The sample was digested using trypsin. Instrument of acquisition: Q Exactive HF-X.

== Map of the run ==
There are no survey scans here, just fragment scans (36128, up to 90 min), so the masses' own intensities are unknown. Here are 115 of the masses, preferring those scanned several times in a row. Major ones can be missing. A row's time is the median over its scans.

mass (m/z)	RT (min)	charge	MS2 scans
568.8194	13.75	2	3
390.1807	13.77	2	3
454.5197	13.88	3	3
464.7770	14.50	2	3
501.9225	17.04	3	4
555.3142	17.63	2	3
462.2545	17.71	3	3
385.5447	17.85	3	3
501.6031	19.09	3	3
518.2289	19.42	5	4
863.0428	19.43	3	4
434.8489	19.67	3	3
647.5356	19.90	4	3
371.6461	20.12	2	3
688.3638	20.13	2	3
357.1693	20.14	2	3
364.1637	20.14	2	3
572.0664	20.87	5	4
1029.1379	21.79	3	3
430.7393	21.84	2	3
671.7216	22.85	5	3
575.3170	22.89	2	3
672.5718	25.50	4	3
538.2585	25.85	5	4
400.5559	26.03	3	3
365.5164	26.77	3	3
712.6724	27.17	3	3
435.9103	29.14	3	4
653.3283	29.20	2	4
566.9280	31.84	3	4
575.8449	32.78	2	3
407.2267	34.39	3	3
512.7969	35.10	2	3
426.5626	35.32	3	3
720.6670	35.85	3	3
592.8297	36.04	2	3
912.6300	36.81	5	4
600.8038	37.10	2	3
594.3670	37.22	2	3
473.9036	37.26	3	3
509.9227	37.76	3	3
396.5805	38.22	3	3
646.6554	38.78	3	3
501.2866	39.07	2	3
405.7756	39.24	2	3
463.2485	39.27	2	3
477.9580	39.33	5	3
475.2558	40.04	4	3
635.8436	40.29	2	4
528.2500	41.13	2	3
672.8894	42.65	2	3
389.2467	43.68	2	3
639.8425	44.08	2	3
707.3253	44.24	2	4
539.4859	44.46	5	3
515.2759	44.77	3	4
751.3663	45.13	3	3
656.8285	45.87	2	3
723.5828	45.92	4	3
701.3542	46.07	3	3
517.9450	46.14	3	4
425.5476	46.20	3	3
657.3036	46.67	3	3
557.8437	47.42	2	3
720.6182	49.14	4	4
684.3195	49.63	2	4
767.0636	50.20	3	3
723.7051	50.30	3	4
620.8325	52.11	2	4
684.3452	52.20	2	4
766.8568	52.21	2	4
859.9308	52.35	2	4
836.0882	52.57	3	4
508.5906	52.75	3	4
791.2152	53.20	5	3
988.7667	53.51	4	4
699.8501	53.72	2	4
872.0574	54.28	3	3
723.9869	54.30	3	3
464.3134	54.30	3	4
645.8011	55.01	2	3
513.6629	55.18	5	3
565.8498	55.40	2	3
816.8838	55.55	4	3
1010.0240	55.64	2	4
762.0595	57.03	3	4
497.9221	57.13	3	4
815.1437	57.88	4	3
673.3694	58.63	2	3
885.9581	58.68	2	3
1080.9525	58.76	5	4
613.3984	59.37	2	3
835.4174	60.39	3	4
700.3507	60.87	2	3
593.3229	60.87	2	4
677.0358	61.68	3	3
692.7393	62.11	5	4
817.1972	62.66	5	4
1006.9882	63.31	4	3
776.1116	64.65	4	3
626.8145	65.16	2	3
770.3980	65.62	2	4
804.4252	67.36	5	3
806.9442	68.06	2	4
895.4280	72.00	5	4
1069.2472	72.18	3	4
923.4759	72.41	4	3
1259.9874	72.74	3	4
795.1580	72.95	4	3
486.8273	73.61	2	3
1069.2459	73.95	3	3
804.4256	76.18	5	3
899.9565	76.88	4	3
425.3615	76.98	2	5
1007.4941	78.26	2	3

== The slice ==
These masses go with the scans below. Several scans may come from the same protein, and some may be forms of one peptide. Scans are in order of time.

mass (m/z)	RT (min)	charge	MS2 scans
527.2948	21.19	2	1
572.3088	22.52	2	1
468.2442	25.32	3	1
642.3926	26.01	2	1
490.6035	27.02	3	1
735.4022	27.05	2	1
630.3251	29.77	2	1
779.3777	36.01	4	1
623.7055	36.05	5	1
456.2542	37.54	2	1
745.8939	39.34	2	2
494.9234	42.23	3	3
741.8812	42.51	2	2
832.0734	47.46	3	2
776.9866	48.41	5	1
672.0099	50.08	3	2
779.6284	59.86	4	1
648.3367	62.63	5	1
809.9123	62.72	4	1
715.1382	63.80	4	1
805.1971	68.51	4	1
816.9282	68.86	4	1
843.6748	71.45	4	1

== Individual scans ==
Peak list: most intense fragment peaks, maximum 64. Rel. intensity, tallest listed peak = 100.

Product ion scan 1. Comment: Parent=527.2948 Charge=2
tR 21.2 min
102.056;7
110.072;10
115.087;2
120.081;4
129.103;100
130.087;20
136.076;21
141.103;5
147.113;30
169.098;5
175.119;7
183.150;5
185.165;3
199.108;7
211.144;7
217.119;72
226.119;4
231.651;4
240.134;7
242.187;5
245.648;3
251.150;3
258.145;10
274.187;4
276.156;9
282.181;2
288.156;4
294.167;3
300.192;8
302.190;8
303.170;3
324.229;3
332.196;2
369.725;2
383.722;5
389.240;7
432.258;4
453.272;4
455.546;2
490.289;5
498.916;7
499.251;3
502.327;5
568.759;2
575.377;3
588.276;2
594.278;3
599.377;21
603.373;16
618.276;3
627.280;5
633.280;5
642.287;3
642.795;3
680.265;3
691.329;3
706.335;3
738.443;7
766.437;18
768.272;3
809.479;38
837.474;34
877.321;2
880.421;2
Top candidate: RHPVLYAPT (probable, 95%)
Fragment matches: y2 (217.119), a7 (809.479), b7 (837.474), Imm-Y (136.076), b6 (766.437), b5 (603.373), Imm-H (110.072), b2-H2O (276.156), b5(2+) (302.190), a6 (738.443), y1-H2O (102.056), y2-H2O (199.108), b4 (490.289), b6(2+) (383.722), y3 (288.156), b4(2+) (245.648), a5 (575.377), b2 (294.167)

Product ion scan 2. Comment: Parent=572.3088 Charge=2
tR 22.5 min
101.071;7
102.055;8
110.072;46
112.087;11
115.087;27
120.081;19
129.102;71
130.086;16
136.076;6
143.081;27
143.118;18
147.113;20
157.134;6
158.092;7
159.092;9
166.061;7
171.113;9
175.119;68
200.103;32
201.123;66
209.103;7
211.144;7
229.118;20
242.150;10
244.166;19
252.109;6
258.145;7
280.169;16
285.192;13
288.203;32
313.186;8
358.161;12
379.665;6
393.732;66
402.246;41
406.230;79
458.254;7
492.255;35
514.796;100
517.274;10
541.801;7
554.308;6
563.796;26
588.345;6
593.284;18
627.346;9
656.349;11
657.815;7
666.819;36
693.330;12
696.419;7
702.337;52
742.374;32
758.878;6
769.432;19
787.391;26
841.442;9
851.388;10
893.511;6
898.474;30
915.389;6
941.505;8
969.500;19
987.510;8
Top candidate: DIELRDVQR (secure, 99%)
Fragment matches: y8(2+) (514.796), y1 (175.119), a2 (201.123), y6(2+) (393.732), y3 (402.246), b6 (742.374), y7-NH3 (898.474), precursor-NH3(2+) (563.796), b2 (229.118), y6-NH3 (769.432), b8 (969.500), b3 (358.161), Imm-R-NH3 (112.087), y5-NH3 (656.349), y4 (517.274), b5 (627.346), b7 (841.442), a8 (941.505), Imm-E (102.055), Imm-Q (101.071), y1-NH3 (158.092), y7(2+) (458.254)

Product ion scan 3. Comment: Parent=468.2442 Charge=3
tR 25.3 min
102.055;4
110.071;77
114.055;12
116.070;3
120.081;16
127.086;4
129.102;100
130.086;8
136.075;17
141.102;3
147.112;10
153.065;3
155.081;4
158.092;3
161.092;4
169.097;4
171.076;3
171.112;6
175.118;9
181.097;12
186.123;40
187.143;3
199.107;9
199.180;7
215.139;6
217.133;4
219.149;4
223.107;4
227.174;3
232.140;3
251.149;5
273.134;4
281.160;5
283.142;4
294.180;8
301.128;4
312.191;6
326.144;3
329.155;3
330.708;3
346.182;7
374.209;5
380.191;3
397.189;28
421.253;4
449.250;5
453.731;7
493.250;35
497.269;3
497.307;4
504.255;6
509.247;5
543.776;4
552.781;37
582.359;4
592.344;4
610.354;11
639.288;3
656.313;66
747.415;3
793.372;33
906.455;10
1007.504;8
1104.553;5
Top candidate: (ac)-AGKPTLHYFNGR (secure, 99%)
Fragment matches: Imm-H (110.071), y5 (656.313), int GK (186.123), y9(2+) (552.781), y4 (493.250), y6 (793.372), y6(2+) (397.189), Imm-Y (136.075), Imm-F (120.081), b1 (114.055), int PT-H2O (181.097), b6 (610.354), y7 (906.455), int PT (199.107), y1 (175.118), int PTL-H2O (294.180), y8 (1007.504), y3 (346.182), y7(2+) (453.731), int PT-CO (171.112), y8(2+) (504.255), int TL (215.139), int PTL (312.191), y9 (1104.553), b7(2+) (374.209), int LH (251.149), b3-H2O (281.160), int PTLH (449.250), a6 (582.359), b6-H2O (592.344), int HY (301.128), y9-H2O(2+) (543.776), int HY-CO (273.134), y1-NH3 (158.092), b5 (497.269), y3-NH3 (329.155), y5-NH3 (639.288), b2-H2O (153.065), y2 (232.140), b7 (747.415), int TL-CO (187.143), b2 (171.076)

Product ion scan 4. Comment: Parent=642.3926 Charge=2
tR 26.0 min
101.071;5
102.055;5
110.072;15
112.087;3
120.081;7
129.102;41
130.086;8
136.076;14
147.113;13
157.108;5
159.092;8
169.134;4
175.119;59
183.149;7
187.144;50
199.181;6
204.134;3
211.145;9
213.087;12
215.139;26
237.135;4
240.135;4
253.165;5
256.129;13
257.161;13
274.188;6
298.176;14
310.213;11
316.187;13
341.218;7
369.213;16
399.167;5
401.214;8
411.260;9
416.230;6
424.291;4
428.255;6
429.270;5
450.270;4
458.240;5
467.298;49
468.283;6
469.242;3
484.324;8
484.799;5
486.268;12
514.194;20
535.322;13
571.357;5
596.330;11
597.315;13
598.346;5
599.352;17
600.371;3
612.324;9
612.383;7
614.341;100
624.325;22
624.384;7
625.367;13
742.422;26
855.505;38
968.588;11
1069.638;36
Top candidate: TITILVNKPER (probable, 90%)
Fragment matches: y1 (175.119), a2 (187.144), y7 (855.505), y9 (1069.638), b2 (215.139), y6 (742.422), b3-H2O (298.176), b3 (316.187), y9(2+) (535.322), y8 (968.588), b4-H2O (411.260), y3 (401.214), y7(2+) (428.255), Imm-E (102.055), y1-H2O (157.108), y8(2+) (484.799), b4 (429.270), Imm-R-NH3 (112.087), int NKPE (469.242)

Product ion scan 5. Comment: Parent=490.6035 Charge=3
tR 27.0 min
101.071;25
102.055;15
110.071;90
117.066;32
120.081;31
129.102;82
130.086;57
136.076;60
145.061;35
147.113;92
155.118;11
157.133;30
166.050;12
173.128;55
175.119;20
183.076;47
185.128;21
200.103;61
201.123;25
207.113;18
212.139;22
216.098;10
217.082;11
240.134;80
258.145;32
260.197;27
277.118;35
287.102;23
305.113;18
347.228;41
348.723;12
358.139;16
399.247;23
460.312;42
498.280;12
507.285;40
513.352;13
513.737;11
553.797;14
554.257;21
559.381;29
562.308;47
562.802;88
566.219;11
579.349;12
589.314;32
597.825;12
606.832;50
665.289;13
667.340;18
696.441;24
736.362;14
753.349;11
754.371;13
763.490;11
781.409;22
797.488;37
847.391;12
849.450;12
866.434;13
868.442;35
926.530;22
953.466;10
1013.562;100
Top candidate: GSIAQSETHVLSIK (secure, 99%)
Fragment matches: y9 (1013.562), y1 (147.113), Imm-H (110.071), y10-NH3(2+) (562.802), y1-H2O (129.102), b3-H2O (240.134), int AQ (200.103), y1-NH3 (130.086), int SI-CO (173.128), y11(2+) (606.832), y10-H2O(2+) (562.308), y4 (460.312), y3 (347.228), y9(2+) (507.285), y7 (797.488), b2 (145.061), b3 (258.145), a2 (117.066), int IA-CO (157.133), y5 (559.381), y2 (260.197), Imm-Q (101.071), int SI (201.123), y6 (696.441), y7(2+) (399.247), y8 (926.530), int IA (185.128), Imm-E (102.055), y9-H2O(2+) (498.280), y6(2+) (348.723), y11-H2O(2+) (597.825), int SE (217.082), int QS (216.098)

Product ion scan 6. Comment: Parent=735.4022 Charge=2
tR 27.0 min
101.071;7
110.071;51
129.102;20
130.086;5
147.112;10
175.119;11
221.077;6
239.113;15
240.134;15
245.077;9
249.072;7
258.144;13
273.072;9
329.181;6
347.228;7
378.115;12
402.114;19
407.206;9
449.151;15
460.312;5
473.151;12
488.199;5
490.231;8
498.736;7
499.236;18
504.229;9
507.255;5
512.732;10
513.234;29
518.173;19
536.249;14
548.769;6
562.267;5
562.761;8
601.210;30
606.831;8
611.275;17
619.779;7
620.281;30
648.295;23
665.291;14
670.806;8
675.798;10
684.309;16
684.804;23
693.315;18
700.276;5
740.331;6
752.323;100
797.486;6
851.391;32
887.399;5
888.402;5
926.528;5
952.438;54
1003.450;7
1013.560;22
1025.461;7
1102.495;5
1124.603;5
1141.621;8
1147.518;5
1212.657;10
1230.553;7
The same neutral mass as scan 5, at another charge and at about the same time. Shared peaks include that scan's b3, y1, y3, y4, y7, y8, y9 and y11(2+).
Top candidate: GSIAQSETHVLSIK (secure, 99%)
Fragment matches: Imm-H (110.071), y9 (1013.560), y1-H2O (129.102), b3-H2O (240.134), b3 (258.144), y11 (1212.657), y1 (147.112), y10 (1141.621), y11(2+) (606.831), y3 (347.228), Imm-Q (101.071), y7 (797.486), b4 (329.181), y4 (460.312), y1-NH3 (130.086), y8 (926.528)

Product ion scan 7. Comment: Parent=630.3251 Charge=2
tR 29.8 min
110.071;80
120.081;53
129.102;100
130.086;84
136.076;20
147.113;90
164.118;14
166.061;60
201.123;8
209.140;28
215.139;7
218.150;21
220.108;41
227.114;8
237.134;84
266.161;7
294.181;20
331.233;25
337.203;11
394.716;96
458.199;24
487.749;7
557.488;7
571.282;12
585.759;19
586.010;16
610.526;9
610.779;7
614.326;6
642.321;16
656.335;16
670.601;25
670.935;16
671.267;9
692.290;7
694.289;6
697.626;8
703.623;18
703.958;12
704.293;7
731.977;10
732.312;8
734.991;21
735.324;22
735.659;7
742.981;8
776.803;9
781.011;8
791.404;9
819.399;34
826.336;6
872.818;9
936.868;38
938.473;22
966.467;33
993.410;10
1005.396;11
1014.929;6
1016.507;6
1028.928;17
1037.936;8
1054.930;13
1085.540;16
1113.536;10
Top candidate: SRPESVYFFK (secure, 99%)
Fragment matches: y1-H2O (129.102), y1 (147.113), y1-NH3 (130.086), Imm-F (120.081), b7 (819.399), b8 (966.467), a8 (938.473), Imm-Y (136.076), y2 (294.181), b6 (656.335), a9 (1085.540), b9 (1113.536), a7 (791.404), b2-NH3 (227.114), y8 (1016.507)

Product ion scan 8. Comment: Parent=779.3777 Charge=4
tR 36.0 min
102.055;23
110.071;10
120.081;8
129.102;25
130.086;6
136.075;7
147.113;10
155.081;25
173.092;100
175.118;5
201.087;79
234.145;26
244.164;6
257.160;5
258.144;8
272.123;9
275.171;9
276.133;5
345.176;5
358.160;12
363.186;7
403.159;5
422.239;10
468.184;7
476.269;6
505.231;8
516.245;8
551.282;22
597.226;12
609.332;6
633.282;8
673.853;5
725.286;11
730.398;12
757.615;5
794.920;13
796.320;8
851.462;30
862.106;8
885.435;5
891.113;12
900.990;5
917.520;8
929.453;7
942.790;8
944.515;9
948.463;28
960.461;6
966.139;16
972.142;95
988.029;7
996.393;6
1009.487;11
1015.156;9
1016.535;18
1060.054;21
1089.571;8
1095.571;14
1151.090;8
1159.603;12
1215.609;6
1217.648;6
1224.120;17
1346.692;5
Top candidate: AEAGDSHEQASGSSVLELEKGDRVWLESK (secure, 99%)
Fragment matches: a2 (173.092), y27(3+) (972.142), b2 (201.087), y14(2+) (851.462), y26(3+) (948.463), y2 (234.145), y1-H2O (129.102), Imm-E (102.055), y19(2+) (1060.054), y18(2+) (1016.535), y22(2+) (1224.120), y20(2+) (1095.571), y13(2+) (794.920), y12(2+) (730.398), y21(2+) (1159.603), y24(3+) (891.113), y1 (147.113), Imm-H (110.071), y28(3+) (1015.156), b3 (272.123), y16(2+) (944.515), y9 (1089.571), y23(3+) (862.106), y7 (917.520), int WLES (516.245), y21-NH3(2+) (1151.090), int EK (258.144), y17(2+) (988.029), y25(3+) (929.453), y3 (363.186), y10 (1217.648), y22-NH3(2+) (1215.609), y10(2+) (609.332), y1-NH3 (130.086), b10 (996.393), y4 (476.269), y11(2+) (673.853), y11 (1346.692), y15(2+) (900.990), y3-H2O (345.176)

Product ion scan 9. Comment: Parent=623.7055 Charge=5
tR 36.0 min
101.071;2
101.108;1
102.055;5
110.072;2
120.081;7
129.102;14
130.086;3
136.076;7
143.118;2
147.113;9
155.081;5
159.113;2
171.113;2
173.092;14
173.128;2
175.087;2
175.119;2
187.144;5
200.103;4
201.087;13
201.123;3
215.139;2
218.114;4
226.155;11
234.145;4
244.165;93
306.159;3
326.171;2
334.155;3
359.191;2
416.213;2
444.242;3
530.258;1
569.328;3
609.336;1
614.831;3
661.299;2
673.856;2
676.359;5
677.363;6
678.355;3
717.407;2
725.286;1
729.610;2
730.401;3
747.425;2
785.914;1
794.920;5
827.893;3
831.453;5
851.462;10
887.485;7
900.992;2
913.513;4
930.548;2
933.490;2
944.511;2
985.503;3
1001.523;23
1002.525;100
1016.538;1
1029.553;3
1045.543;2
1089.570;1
Same neutral mass as scan 8, in a different charge state and at about the same time. Shared peaks include scan 8's y10(2+), y11(2+), y12(2+), y13(2+), y14(2+), y15(2+), y16(2+) and y18(2+).
Top candidate: AEAGDSHEQASGSSVLELEKGDRVWLESK (probable, 90%)
Fragment matches: y1-H2O (129.102), a2 (173.092), b2 (201.087), y14(2+) (851.462), y1 (147.113), y13(2+) (794.920), Imm-E (102.055), y2 (234.145), y12(2+) (730.401), y1-NH3 (130.086), Imm-Q (101.071), y16(2+) (944.511), Imm-H (110.072), y15(2+) (900.992), y11(2+) (673.856), y18(2+) (1016.538), y10(2+) (609.336), Imm-K (101.108), y13-H2O(2+) (785.914), y9 (1089.570)

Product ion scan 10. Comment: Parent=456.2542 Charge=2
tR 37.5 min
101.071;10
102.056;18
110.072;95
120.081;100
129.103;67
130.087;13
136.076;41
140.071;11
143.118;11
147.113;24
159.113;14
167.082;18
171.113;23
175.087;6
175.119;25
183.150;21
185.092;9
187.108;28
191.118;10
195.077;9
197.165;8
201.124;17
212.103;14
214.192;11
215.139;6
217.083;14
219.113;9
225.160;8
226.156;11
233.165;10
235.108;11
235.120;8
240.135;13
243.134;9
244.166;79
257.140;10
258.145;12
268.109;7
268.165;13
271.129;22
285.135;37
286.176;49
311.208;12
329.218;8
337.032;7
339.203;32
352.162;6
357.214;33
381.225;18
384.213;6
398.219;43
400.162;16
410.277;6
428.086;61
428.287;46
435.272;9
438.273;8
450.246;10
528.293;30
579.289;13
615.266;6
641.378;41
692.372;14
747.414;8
Top candidate: (fo)-EILFHPK (probable, 85%)
Fragment matches: Imm-F (120.081), Imm-H (110.072), y2 (244.166), y1-H2O (129.103), int LFH (398.219), y5 (641.378), y4 (528.293), y1 (147.113), b2 (271.129), y3 (381.225), Imm-E (102.056), y1-NH3 (130.087), y2-H2O (226.156), a2 (243.134), b3 (384.213)

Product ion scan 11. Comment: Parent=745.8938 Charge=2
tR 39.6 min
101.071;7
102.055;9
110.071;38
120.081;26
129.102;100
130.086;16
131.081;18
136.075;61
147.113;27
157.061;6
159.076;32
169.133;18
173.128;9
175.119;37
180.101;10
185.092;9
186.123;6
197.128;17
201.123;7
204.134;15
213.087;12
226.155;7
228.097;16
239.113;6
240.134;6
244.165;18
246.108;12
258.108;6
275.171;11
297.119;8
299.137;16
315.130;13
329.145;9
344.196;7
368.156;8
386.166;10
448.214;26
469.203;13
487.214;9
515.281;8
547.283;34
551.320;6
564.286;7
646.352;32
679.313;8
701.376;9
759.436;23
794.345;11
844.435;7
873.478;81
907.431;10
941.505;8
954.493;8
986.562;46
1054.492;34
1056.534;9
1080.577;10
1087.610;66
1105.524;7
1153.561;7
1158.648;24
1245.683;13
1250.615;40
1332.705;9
Top candidate: SASSATINLVVSADR (secure, 99%)
Fragment matches: y8 (873.478), y10 (1087.610), y9 (986.562), y1 (175.119), y5 (547.283), y6 (646.352), b2 (159.076), y4 (448.214), y11 (1158.648), y7 (759.436), a2 (131.081), b3-H2O (228.097), y12 (1245.683), b4-H2O (315.130), b3 (246.108), b5-H2O (386.166), b6-H2O (487.214), y13 (1332.705)

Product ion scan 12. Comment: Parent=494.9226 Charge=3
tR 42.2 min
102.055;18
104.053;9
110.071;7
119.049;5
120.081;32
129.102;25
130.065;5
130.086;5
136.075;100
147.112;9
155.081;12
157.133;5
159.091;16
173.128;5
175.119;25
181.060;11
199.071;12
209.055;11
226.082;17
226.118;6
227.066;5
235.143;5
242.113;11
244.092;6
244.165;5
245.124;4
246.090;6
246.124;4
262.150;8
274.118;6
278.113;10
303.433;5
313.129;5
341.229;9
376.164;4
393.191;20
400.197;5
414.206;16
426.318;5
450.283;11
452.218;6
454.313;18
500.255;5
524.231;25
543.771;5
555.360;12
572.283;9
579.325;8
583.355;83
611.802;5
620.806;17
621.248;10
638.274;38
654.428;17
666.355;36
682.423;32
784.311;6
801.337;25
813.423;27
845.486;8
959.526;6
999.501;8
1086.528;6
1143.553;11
Top candidate: RALLEVYNMMSR (secure, 99%)
Fragment matches: Imm-Y (136.075), b5 (583.355), y5 (638.274), b6 (682.423), y6 (801.337), y4 (524.231), y1 (175.119), y3 (393.191), Imm-E (102.055), b4 (454.313), a6 (654.428), a5 (555.360), y5-NH3 (621.248), int YN (278.113), Imm-M (104.053), b3 (341.229), b7 (845.486), y2 (262.150), y6-NH3 (784.311), int NM (246.090), b8 (959.526), a4 (426.318), y3-NH3 (376.164), y2-NH3 (245.124)
Further peaks fit a co-eluting peptide: ENPGSWFSEFKR, 3+, precursor 495.24. Ions: b2 (244.092), y3 (450.283), y4 (579.325), y5 (666.355), y6 (813.423), y7 (999.501), y8 (1086.528), y9 (1143.553)

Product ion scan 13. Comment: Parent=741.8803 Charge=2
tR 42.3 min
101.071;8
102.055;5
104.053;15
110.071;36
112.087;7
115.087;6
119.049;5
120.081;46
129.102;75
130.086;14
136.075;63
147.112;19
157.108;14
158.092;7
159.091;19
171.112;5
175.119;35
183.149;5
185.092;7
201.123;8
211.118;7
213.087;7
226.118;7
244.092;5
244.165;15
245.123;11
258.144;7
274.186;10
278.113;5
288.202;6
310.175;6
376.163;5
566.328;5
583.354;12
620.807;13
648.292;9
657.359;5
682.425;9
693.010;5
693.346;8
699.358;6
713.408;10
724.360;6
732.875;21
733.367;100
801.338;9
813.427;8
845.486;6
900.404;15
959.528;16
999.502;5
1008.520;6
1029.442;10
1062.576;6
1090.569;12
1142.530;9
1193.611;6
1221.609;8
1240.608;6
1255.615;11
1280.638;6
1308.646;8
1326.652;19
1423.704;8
The same neutral mass as scan 12, at another charge and at about the same time. Recurring here: scan 12's b5, b6, b7, b8, y1 and y6.
Top candidate: RALLEVYNMMSR (secure, 99%)
Fragment matches: precursor-NH3(2+) (733.367), Imm-Y (136.075), y1 (175.119), precursor-H2O(2+) (732.875), y11 (1326.652), b8 (959.528), y7 (900.404), Imm-M (104.053), y1-H2O (157.108), b5 (583.354), b9 (1090.569), y10 (1255.615), y2-NH3 (245.123), y8 (1029.442), y9 (1142.530), b6 (682.425), y6 (801.338), b11 (1308.646), b10 (1221.609), y1-NH3 (158.092), Imm-R-NH3 (112.087), b2-NH3 (211.118), a9 (1062.576), b7 (845.486), a11 (1280.638), a10 (1193.611), Imm-E (102.055), b5-NH3 (566.328), y3-NH3 (376.163), int YN (278.113)

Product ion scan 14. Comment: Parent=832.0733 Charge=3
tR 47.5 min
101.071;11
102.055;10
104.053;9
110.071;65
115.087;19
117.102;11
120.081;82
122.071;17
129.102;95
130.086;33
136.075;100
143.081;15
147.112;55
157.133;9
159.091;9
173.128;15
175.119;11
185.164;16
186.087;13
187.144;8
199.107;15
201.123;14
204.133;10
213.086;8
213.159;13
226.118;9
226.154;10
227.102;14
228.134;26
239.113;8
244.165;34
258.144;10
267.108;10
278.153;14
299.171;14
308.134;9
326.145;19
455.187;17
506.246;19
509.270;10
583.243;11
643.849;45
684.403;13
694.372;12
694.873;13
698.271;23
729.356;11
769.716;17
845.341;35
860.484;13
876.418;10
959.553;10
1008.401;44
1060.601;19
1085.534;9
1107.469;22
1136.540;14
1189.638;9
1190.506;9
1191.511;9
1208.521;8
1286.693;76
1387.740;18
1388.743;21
Top candidate: STHEQDFYVTPETVVRVPMMK (secure, 99%)
Fragment matches: Imm-Y (136.075), y1-H2O (129.102), Imm-F (120.081), y11 (1286.693), Imm-H (110.071), y1 (147.112), y11(2+) (643.849), b8 (1008.401), b7 (845.341), y1-NH3 (130.086), b6 (698.271), b9 (1107.469), y12 iso1 (1388.743), b3 (326.145), y4 (506.246), y9 (1060.601), y12 (1387.740), b4 (455.187), int TP (199.107), int VT-CO (173.128), y2 (278.153), int PE (227.102), int VT (201.123), y7 (860.484), y12(2+) iso1 (694.873), y12(2+) (694.372), b5 (583.243), Imm-Q (101.071), int HE (267.108), y8 (959.553), Imm-E (102.055), b10-H2O iso1 (1191.511), y10 (1189.638), Imm-M (104.053), b3-H2O (308.134), b10-H2O (1190.506), int TH (239.113), b10 (1208.521)

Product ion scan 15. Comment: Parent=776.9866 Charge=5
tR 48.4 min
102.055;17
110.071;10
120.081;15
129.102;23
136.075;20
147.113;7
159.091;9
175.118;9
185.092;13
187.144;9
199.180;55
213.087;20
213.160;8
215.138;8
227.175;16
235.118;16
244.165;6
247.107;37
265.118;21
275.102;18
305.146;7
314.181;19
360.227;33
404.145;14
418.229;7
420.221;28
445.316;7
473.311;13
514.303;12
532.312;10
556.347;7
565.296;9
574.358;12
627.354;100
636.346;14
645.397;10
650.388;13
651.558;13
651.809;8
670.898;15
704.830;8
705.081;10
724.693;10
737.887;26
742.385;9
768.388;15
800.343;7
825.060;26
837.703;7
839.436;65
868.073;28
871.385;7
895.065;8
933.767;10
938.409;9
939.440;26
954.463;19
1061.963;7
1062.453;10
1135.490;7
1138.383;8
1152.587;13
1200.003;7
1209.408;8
Top candidate: ILPSVSHKPFEFIDQGHITHNWDEVDPDPNQLR (uncertain, 60%)
Fragment matches: y5 (627.354), y7 (839.436), a2 (199.180), y7(2+) (420.221), y8 (954.463), y5(2+) (314.181), Imm-E (102.055), b2 (227.175), Imm-F (120.081), int PSVSHK (636.346), Imm-H (110.071), Imm-W (159.091), y6 (742.385), y1 (175.118)

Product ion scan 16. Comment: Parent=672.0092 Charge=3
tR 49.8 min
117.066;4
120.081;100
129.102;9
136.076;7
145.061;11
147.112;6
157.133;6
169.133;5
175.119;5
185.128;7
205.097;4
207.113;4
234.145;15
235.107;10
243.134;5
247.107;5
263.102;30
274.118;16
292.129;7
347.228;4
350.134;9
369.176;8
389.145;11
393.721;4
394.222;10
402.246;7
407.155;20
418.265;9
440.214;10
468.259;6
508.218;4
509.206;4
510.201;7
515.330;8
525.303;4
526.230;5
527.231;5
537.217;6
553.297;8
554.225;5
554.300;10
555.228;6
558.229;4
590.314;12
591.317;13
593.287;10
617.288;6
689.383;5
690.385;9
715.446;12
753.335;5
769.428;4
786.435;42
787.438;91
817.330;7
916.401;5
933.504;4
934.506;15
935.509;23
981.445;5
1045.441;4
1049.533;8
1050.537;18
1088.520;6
Top candidate: SPPSVTLFPPSTEELNGNK (uncertain, 60%)
Fragment matches: Imm-F (120.081), y11(2+) (593.287), y1-H2O (129.102), b4 (369.176), y1 (147.112), y10 (1088.520)

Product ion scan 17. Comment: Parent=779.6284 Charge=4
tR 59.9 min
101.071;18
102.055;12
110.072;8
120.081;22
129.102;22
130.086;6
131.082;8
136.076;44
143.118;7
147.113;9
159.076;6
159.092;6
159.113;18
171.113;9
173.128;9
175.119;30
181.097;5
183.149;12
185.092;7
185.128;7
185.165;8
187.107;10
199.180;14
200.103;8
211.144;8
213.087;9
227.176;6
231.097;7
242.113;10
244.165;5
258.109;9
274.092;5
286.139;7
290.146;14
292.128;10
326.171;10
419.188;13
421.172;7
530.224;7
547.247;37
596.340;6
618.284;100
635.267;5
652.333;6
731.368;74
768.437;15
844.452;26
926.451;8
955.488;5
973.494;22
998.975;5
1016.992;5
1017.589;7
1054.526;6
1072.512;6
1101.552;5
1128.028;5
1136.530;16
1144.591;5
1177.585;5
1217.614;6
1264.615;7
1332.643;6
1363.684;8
Top candidate: GTTETYQQWKDKAQSVYQELLAQEDR (probable, 90%)
Fragment matches: y5 (618.284), y6 (731.368), Imm-Y (136.076), y4 (547.247), y1 (175.119), y7 (844.452), y8 (973.494), Imm-Q (101.071), int SV-CO (159.113), b19(2+) (1136.530), y2 (290.146), int LL-CO (199.180), y3 (419.188), Imm-E (102.055), int YQ (292.128), int SV (187.107), b3-H2O (242.113), int TE-H2O (213.087), int QE (258.109), a2 (131.082), b16(2+) (926.451), int AQ (200.103), y11 (1363.684), int LA (185.128), y10 (1264.615), int TE (231.097), y4-NH3 (530.224), int YQE (421.172), b2 (159.076), Imm-W (159.092), int LL (227.176), y9 (1101.552), b6-H2O (635.267), y8-H2O (955.488), b17-H2O(2+) (998.975)

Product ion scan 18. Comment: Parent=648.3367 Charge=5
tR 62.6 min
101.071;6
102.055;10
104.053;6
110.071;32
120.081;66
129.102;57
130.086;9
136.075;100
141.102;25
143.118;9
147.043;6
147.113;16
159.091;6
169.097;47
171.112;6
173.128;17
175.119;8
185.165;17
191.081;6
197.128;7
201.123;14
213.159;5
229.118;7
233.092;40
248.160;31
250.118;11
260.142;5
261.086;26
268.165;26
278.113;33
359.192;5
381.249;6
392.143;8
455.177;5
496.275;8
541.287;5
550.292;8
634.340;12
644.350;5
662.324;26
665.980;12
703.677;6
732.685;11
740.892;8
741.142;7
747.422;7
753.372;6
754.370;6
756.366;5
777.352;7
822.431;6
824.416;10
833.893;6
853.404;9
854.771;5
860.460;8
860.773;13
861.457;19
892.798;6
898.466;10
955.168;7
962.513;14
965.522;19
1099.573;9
Top candidate: YNPAVIDFEMKPIHEILQHTNLGSLETK (secure, 99%)
Fragment matches: Imm-Y (136.075), Imm-F (120.081), y1-H2O (129.102), int PA (169.097), b2 (278.113), Imm-H (110.071), y2 (248.160), b2-NH3 (261.086), int PAV (268.165), int PA-CO (141.102), y17(2+) (965.522), int VI-CO (185.165), int SL-CO (173.128), y1 (147.113), int SL (201.123), y9 (962.513), y22(3+) (860.773), y6 (634.340), a2 (250.118), Imm-E (102.055), y23(3+) (898.466), y10 (1099.573), y1-NH3 (130.086), int AV-CO (143.118), y10(2+) (550.292), y15(2+) (860.460), int PAVID (496.275), int DFE (392.143), y25(3+) (955.168), int ID (229.118), y7 (747.422), int AV (171.112), Imm-Q (101.071), y21(3+) (822.431), int PAVI (381.249), Imm-M (104.053), int MK (260.142), y3-H2O (359.192), int VI (213.159), y10-H2O(2+) (541.287)

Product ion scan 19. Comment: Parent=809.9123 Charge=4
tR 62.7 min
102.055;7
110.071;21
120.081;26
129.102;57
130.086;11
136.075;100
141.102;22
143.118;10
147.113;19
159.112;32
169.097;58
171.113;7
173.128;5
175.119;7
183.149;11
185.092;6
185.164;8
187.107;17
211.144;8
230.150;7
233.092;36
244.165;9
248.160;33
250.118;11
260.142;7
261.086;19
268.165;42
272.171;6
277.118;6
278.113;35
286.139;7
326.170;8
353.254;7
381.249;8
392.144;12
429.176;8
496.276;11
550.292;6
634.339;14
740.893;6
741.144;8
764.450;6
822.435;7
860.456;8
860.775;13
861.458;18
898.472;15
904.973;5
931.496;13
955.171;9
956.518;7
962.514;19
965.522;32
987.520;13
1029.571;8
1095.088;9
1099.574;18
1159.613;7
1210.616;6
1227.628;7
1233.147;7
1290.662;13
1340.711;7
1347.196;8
Top candidate: YN(-nh3)P(ox)AVIDFEMKPIHEILQHTNLGSLETK (outside chance, 35%)
Fragment matches: Imm-Y (136.075), y1-H2O (129.102), a2 (233.092), y2 (248.160), y17(2+) (965.522), Imm-F (120.081), Imm-H (110.071), b2 (261.086), y9 (962.514), y1 (147.113), y10 (1099.574), y8 (861.458), y23(3+) (898.472), y6 (634.339), y24(3+) (931.496), y22(2+) (1290.662), y22(3+) (860.775), int DFE (392.144), y1-NH3 (130.086), int PI-CO (183.149), int AV-CO (143.118), y19(2+) (1095.088), y25(3+) (955.171), int PI (211.144), y18(2+) (1029.571), y15(2+) (860.456), y23(2+) (1347.196), y20(2+) (1159.613), y11 (1227.628), int AV (171.113), y21(3+) (822.435), y12 (1340.711), Imm-E (102.055), y17-H2O(2+) (956.518), int MK (260.142), y21(2+) (1233.147), y2-H2O (230.150), int P(ox)A (185.092), y10(2+) (550.292), int FE (277.118), y11-NH3 (1210.616)

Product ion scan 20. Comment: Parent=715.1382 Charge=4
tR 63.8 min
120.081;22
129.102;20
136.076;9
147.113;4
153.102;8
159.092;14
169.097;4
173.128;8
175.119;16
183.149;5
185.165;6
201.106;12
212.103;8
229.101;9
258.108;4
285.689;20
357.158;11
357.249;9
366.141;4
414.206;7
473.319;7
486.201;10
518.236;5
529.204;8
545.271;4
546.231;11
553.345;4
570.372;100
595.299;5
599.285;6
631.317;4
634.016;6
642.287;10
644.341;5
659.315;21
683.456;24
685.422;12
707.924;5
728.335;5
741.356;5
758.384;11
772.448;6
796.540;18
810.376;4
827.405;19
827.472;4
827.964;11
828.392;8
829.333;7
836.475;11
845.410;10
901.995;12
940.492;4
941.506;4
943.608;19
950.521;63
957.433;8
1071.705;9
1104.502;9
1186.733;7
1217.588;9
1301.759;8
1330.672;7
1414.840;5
Top candidate: NPNGYLVSIPMQELDDKFIIPGLKR (secure, 99%)
Fragment matches: y5 (570.372), y16(2+) (950.521), y6 (683.456), Imm-F (120.081), b6 (659.315), y5(2+) (285.689), b8-H2O (827.405), y8 (943.608), y7 (796.540), y1 (175.119), y15(2+) (901.995), int PM-CO (201.106), b5 (546.231), y14(2+) (836.475), int PMQ (357.158), b7 (758.384), y14-NH3(2+) (827.964), int PMQE (486.201), b8 (845.410), b6-NH3 (642.287), int PM (229.101), y9 (1071.705), Imm-Y (136.076), b8-NH3 (828.392), b5-NH3 (529.204), y11 (1301.759), b2 (212.103), y4 (473.319), y10 (1186.733), y16(3+) (634.016), int PMQEL (599.285), y13(2+) (772.448), a5 (518.236), b7-NH3 (741.356), int PNGYLV (644.341), y12 (1414.840), y12(2+) (707.924), int QE (258.108), b4-NH3 (366.141), int PNGYL (545.271), y5-NH3 (553.345), b9-H2O (940.492), y14-H2O(2+) (827.472), a6 (631.317)

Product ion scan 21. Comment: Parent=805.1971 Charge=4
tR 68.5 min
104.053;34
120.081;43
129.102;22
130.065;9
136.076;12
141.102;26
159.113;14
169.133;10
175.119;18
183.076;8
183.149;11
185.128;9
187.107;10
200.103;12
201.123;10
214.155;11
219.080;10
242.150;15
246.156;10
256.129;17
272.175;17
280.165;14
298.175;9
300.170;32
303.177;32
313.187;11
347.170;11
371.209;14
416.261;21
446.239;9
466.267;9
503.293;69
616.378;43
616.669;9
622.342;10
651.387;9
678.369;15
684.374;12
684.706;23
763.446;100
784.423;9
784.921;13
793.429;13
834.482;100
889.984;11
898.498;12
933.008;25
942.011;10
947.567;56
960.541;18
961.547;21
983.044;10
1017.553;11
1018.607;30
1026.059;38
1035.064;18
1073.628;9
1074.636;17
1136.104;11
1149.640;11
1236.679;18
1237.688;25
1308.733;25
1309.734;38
Top candidate: QLALKNPNKNVMFSPLSVSMALAFLSLGAR (secure, 99%)
Fragment matches: y7 (763.446), y8 (834.482), y5 (503.293), y9 (947.567), y6 (616.378), Imm-F (120.081), b19-H2O(2+) (1026.059), Imm-M (104.053), y3 (303.177), y10 (1018.607), y12 iso1 (1237.688), b17-H2O(2+) (933.008), y4 (416.261), y1 (175.119), b19(2+) (1035.064), y12 (1236.679), b2 (242.150), int SV-CO (159.113), int SPL-H2O (280.165), b14-NH3(2+) (784.921), b14(2+) (793.429), b16(2+) (898.498), b3 (313.187), a2 (214.155), b16-NH3(2+) (889.984), y11 (1149.640), b21(2+) (1136.104), int SV (187.107), int SM (219.080), b17(2+) (942.011), b18-NH3(2+) (983.044), y2 (246.156), int LS (201.123), int LA (185.128), b14-H2O(2+) (784.423), int SPL (298.175), b6-NH3 (651.387)

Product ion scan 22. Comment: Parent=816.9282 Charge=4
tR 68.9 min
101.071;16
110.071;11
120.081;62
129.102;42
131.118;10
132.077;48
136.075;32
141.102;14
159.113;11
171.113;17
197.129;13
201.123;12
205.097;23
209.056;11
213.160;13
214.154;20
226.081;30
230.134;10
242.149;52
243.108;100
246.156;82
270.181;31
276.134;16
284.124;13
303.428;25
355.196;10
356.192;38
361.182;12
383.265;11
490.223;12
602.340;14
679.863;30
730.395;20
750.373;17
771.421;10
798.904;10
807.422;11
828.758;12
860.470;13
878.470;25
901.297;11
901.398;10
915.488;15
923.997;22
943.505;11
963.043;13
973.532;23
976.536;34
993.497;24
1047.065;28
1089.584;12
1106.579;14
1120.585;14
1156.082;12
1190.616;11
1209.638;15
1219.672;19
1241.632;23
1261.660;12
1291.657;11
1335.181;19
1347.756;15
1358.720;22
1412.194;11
Top candidate: NQLQLSVGNAM(ox)FVQEELKLLDKFIEDAR (secure, 99%)
Fragment matches: b2 (243.108), y2 (246.156), Imm-F (120.081), int QL (242.149), b3 (356.192), b2-NH3 (226.081), y17(2+) (1047.065), y7 (878.470), y8 (993.497), y16(2+) (973.532), y21(2+) (1241.632), y15(2+) (923.997), int QL-CO (214.154), y10 (1219.672), y6 (750.373), Imm-Q (101.071), y15-NH3(2+) (915.488), y11 (1347.756), y21-CH4SO(2+) (1209.638), y18(2+) (1120.585), y9 (1106.579), y3 (361.182), y4 (490.223), int LS (201.123)
Further peaks fit a co-eluting peptide: GFAPADVFVQWLQR, 2+, precursor 817.43. Ions: b2 (205.097), b3 (276.134), y4 (602.340), y5 (730.395), y7 (976.536), y10 (1261.660), y11 (1358.720)

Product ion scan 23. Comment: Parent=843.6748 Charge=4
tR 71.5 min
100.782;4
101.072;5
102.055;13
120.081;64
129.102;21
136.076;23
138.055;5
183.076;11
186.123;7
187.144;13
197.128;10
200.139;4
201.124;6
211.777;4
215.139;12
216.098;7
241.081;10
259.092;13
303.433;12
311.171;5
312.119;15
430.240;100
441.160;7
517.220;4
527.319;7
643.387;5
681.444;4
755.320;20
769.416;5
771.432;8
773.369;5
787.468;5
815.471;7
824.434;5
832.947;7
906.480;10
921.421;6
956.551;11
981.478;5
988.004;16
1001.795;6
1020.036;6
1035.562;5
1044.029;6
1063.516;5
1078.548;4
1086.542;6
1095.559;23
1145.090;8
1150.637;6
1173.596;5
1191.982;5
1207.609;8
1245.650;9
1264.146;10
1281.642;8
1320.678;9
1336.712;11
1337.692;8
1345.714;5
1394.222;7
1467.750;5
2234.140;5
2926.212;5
Top candidate: (pyro)-QAEESNLQSLVSQYFQTVADYGKDLVEKAK (probable, 90%)
Fragment matches: Imm-F (120.081), y19(2+) (1095.559), Imm-Y (136.076), y1-H2O (129.102), b7 (755.320), y17(2+) (988.004), b3 (312.119), Imm-E (102.055), b2 (183.076), y12 (1336.712), y16(2+) (906.480), y20(2+) (1145.090), y15(2+) (832.947), b4 (441.160), y10 (1150.637), y2-NH3 (201.124), y19-H2O(2+) (1086.542), y15-NH3(2+) (824.434), Imm-Q (101.072), y2-H2O (200.139)

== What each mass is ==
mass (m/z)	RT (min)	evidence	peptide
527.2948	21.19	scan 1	RHPVLYAPT
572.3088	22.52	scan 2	DIELRDVQR
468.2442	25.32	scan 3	(ac)-AGKPTLHYFNGR
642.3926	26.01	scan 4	TITILVNKPER
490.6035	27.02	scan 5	GSIAQSETHVLSIK
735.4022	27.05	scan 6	GSIAQSETHVLSIK
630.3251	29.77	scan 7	SRPESVYFFK
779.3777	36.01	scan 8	AEAGDSHEQASGSSVLELEKGDRVWLESK
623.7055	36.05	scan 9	AEAGDSHEQASGSSVLELEKGDRVWLESK
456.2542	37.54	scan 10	(fo)-EILFHPK
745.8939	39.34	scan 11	SASSATINLVVSADR
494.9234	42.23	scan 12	RALLEVYNMMSR
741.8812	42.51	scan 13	RALLEVYNMMSR
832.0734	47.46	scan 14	STHEQDFYVTPETVVRVPMMK
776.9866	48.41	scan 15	ILPSVSHKPFEFIDQGHITHNWDEVDPDPNQLR (uncertain)
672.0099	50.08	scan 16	SPPSVTLFPPSTEELNGNK (uncertain)
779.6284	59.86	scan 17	GTTETYQQWKDKAQSVYQELLAQEDR
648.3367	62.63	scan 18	YNPAVIDFEMKPIHEILQHTNLGSLETK
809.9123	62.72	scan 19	YN(-nh3)P(ox)AVIDFEMKPIHEILQHTNLGSLETK (only a guess)
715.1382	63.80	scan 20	NPNGYLVSIPMQELDDKFIIPGLKR
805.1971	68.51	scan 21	QLALKNPNKNVMFSPLSVSMALAFLSLGAR
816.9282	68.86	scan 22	NQLQLSVGNAM(ox)FVQEELKLLDKFIEDAR
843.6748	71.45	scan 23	(pyro)-QAEESNLQSLVSQYFQTVADYGKDLVEKAK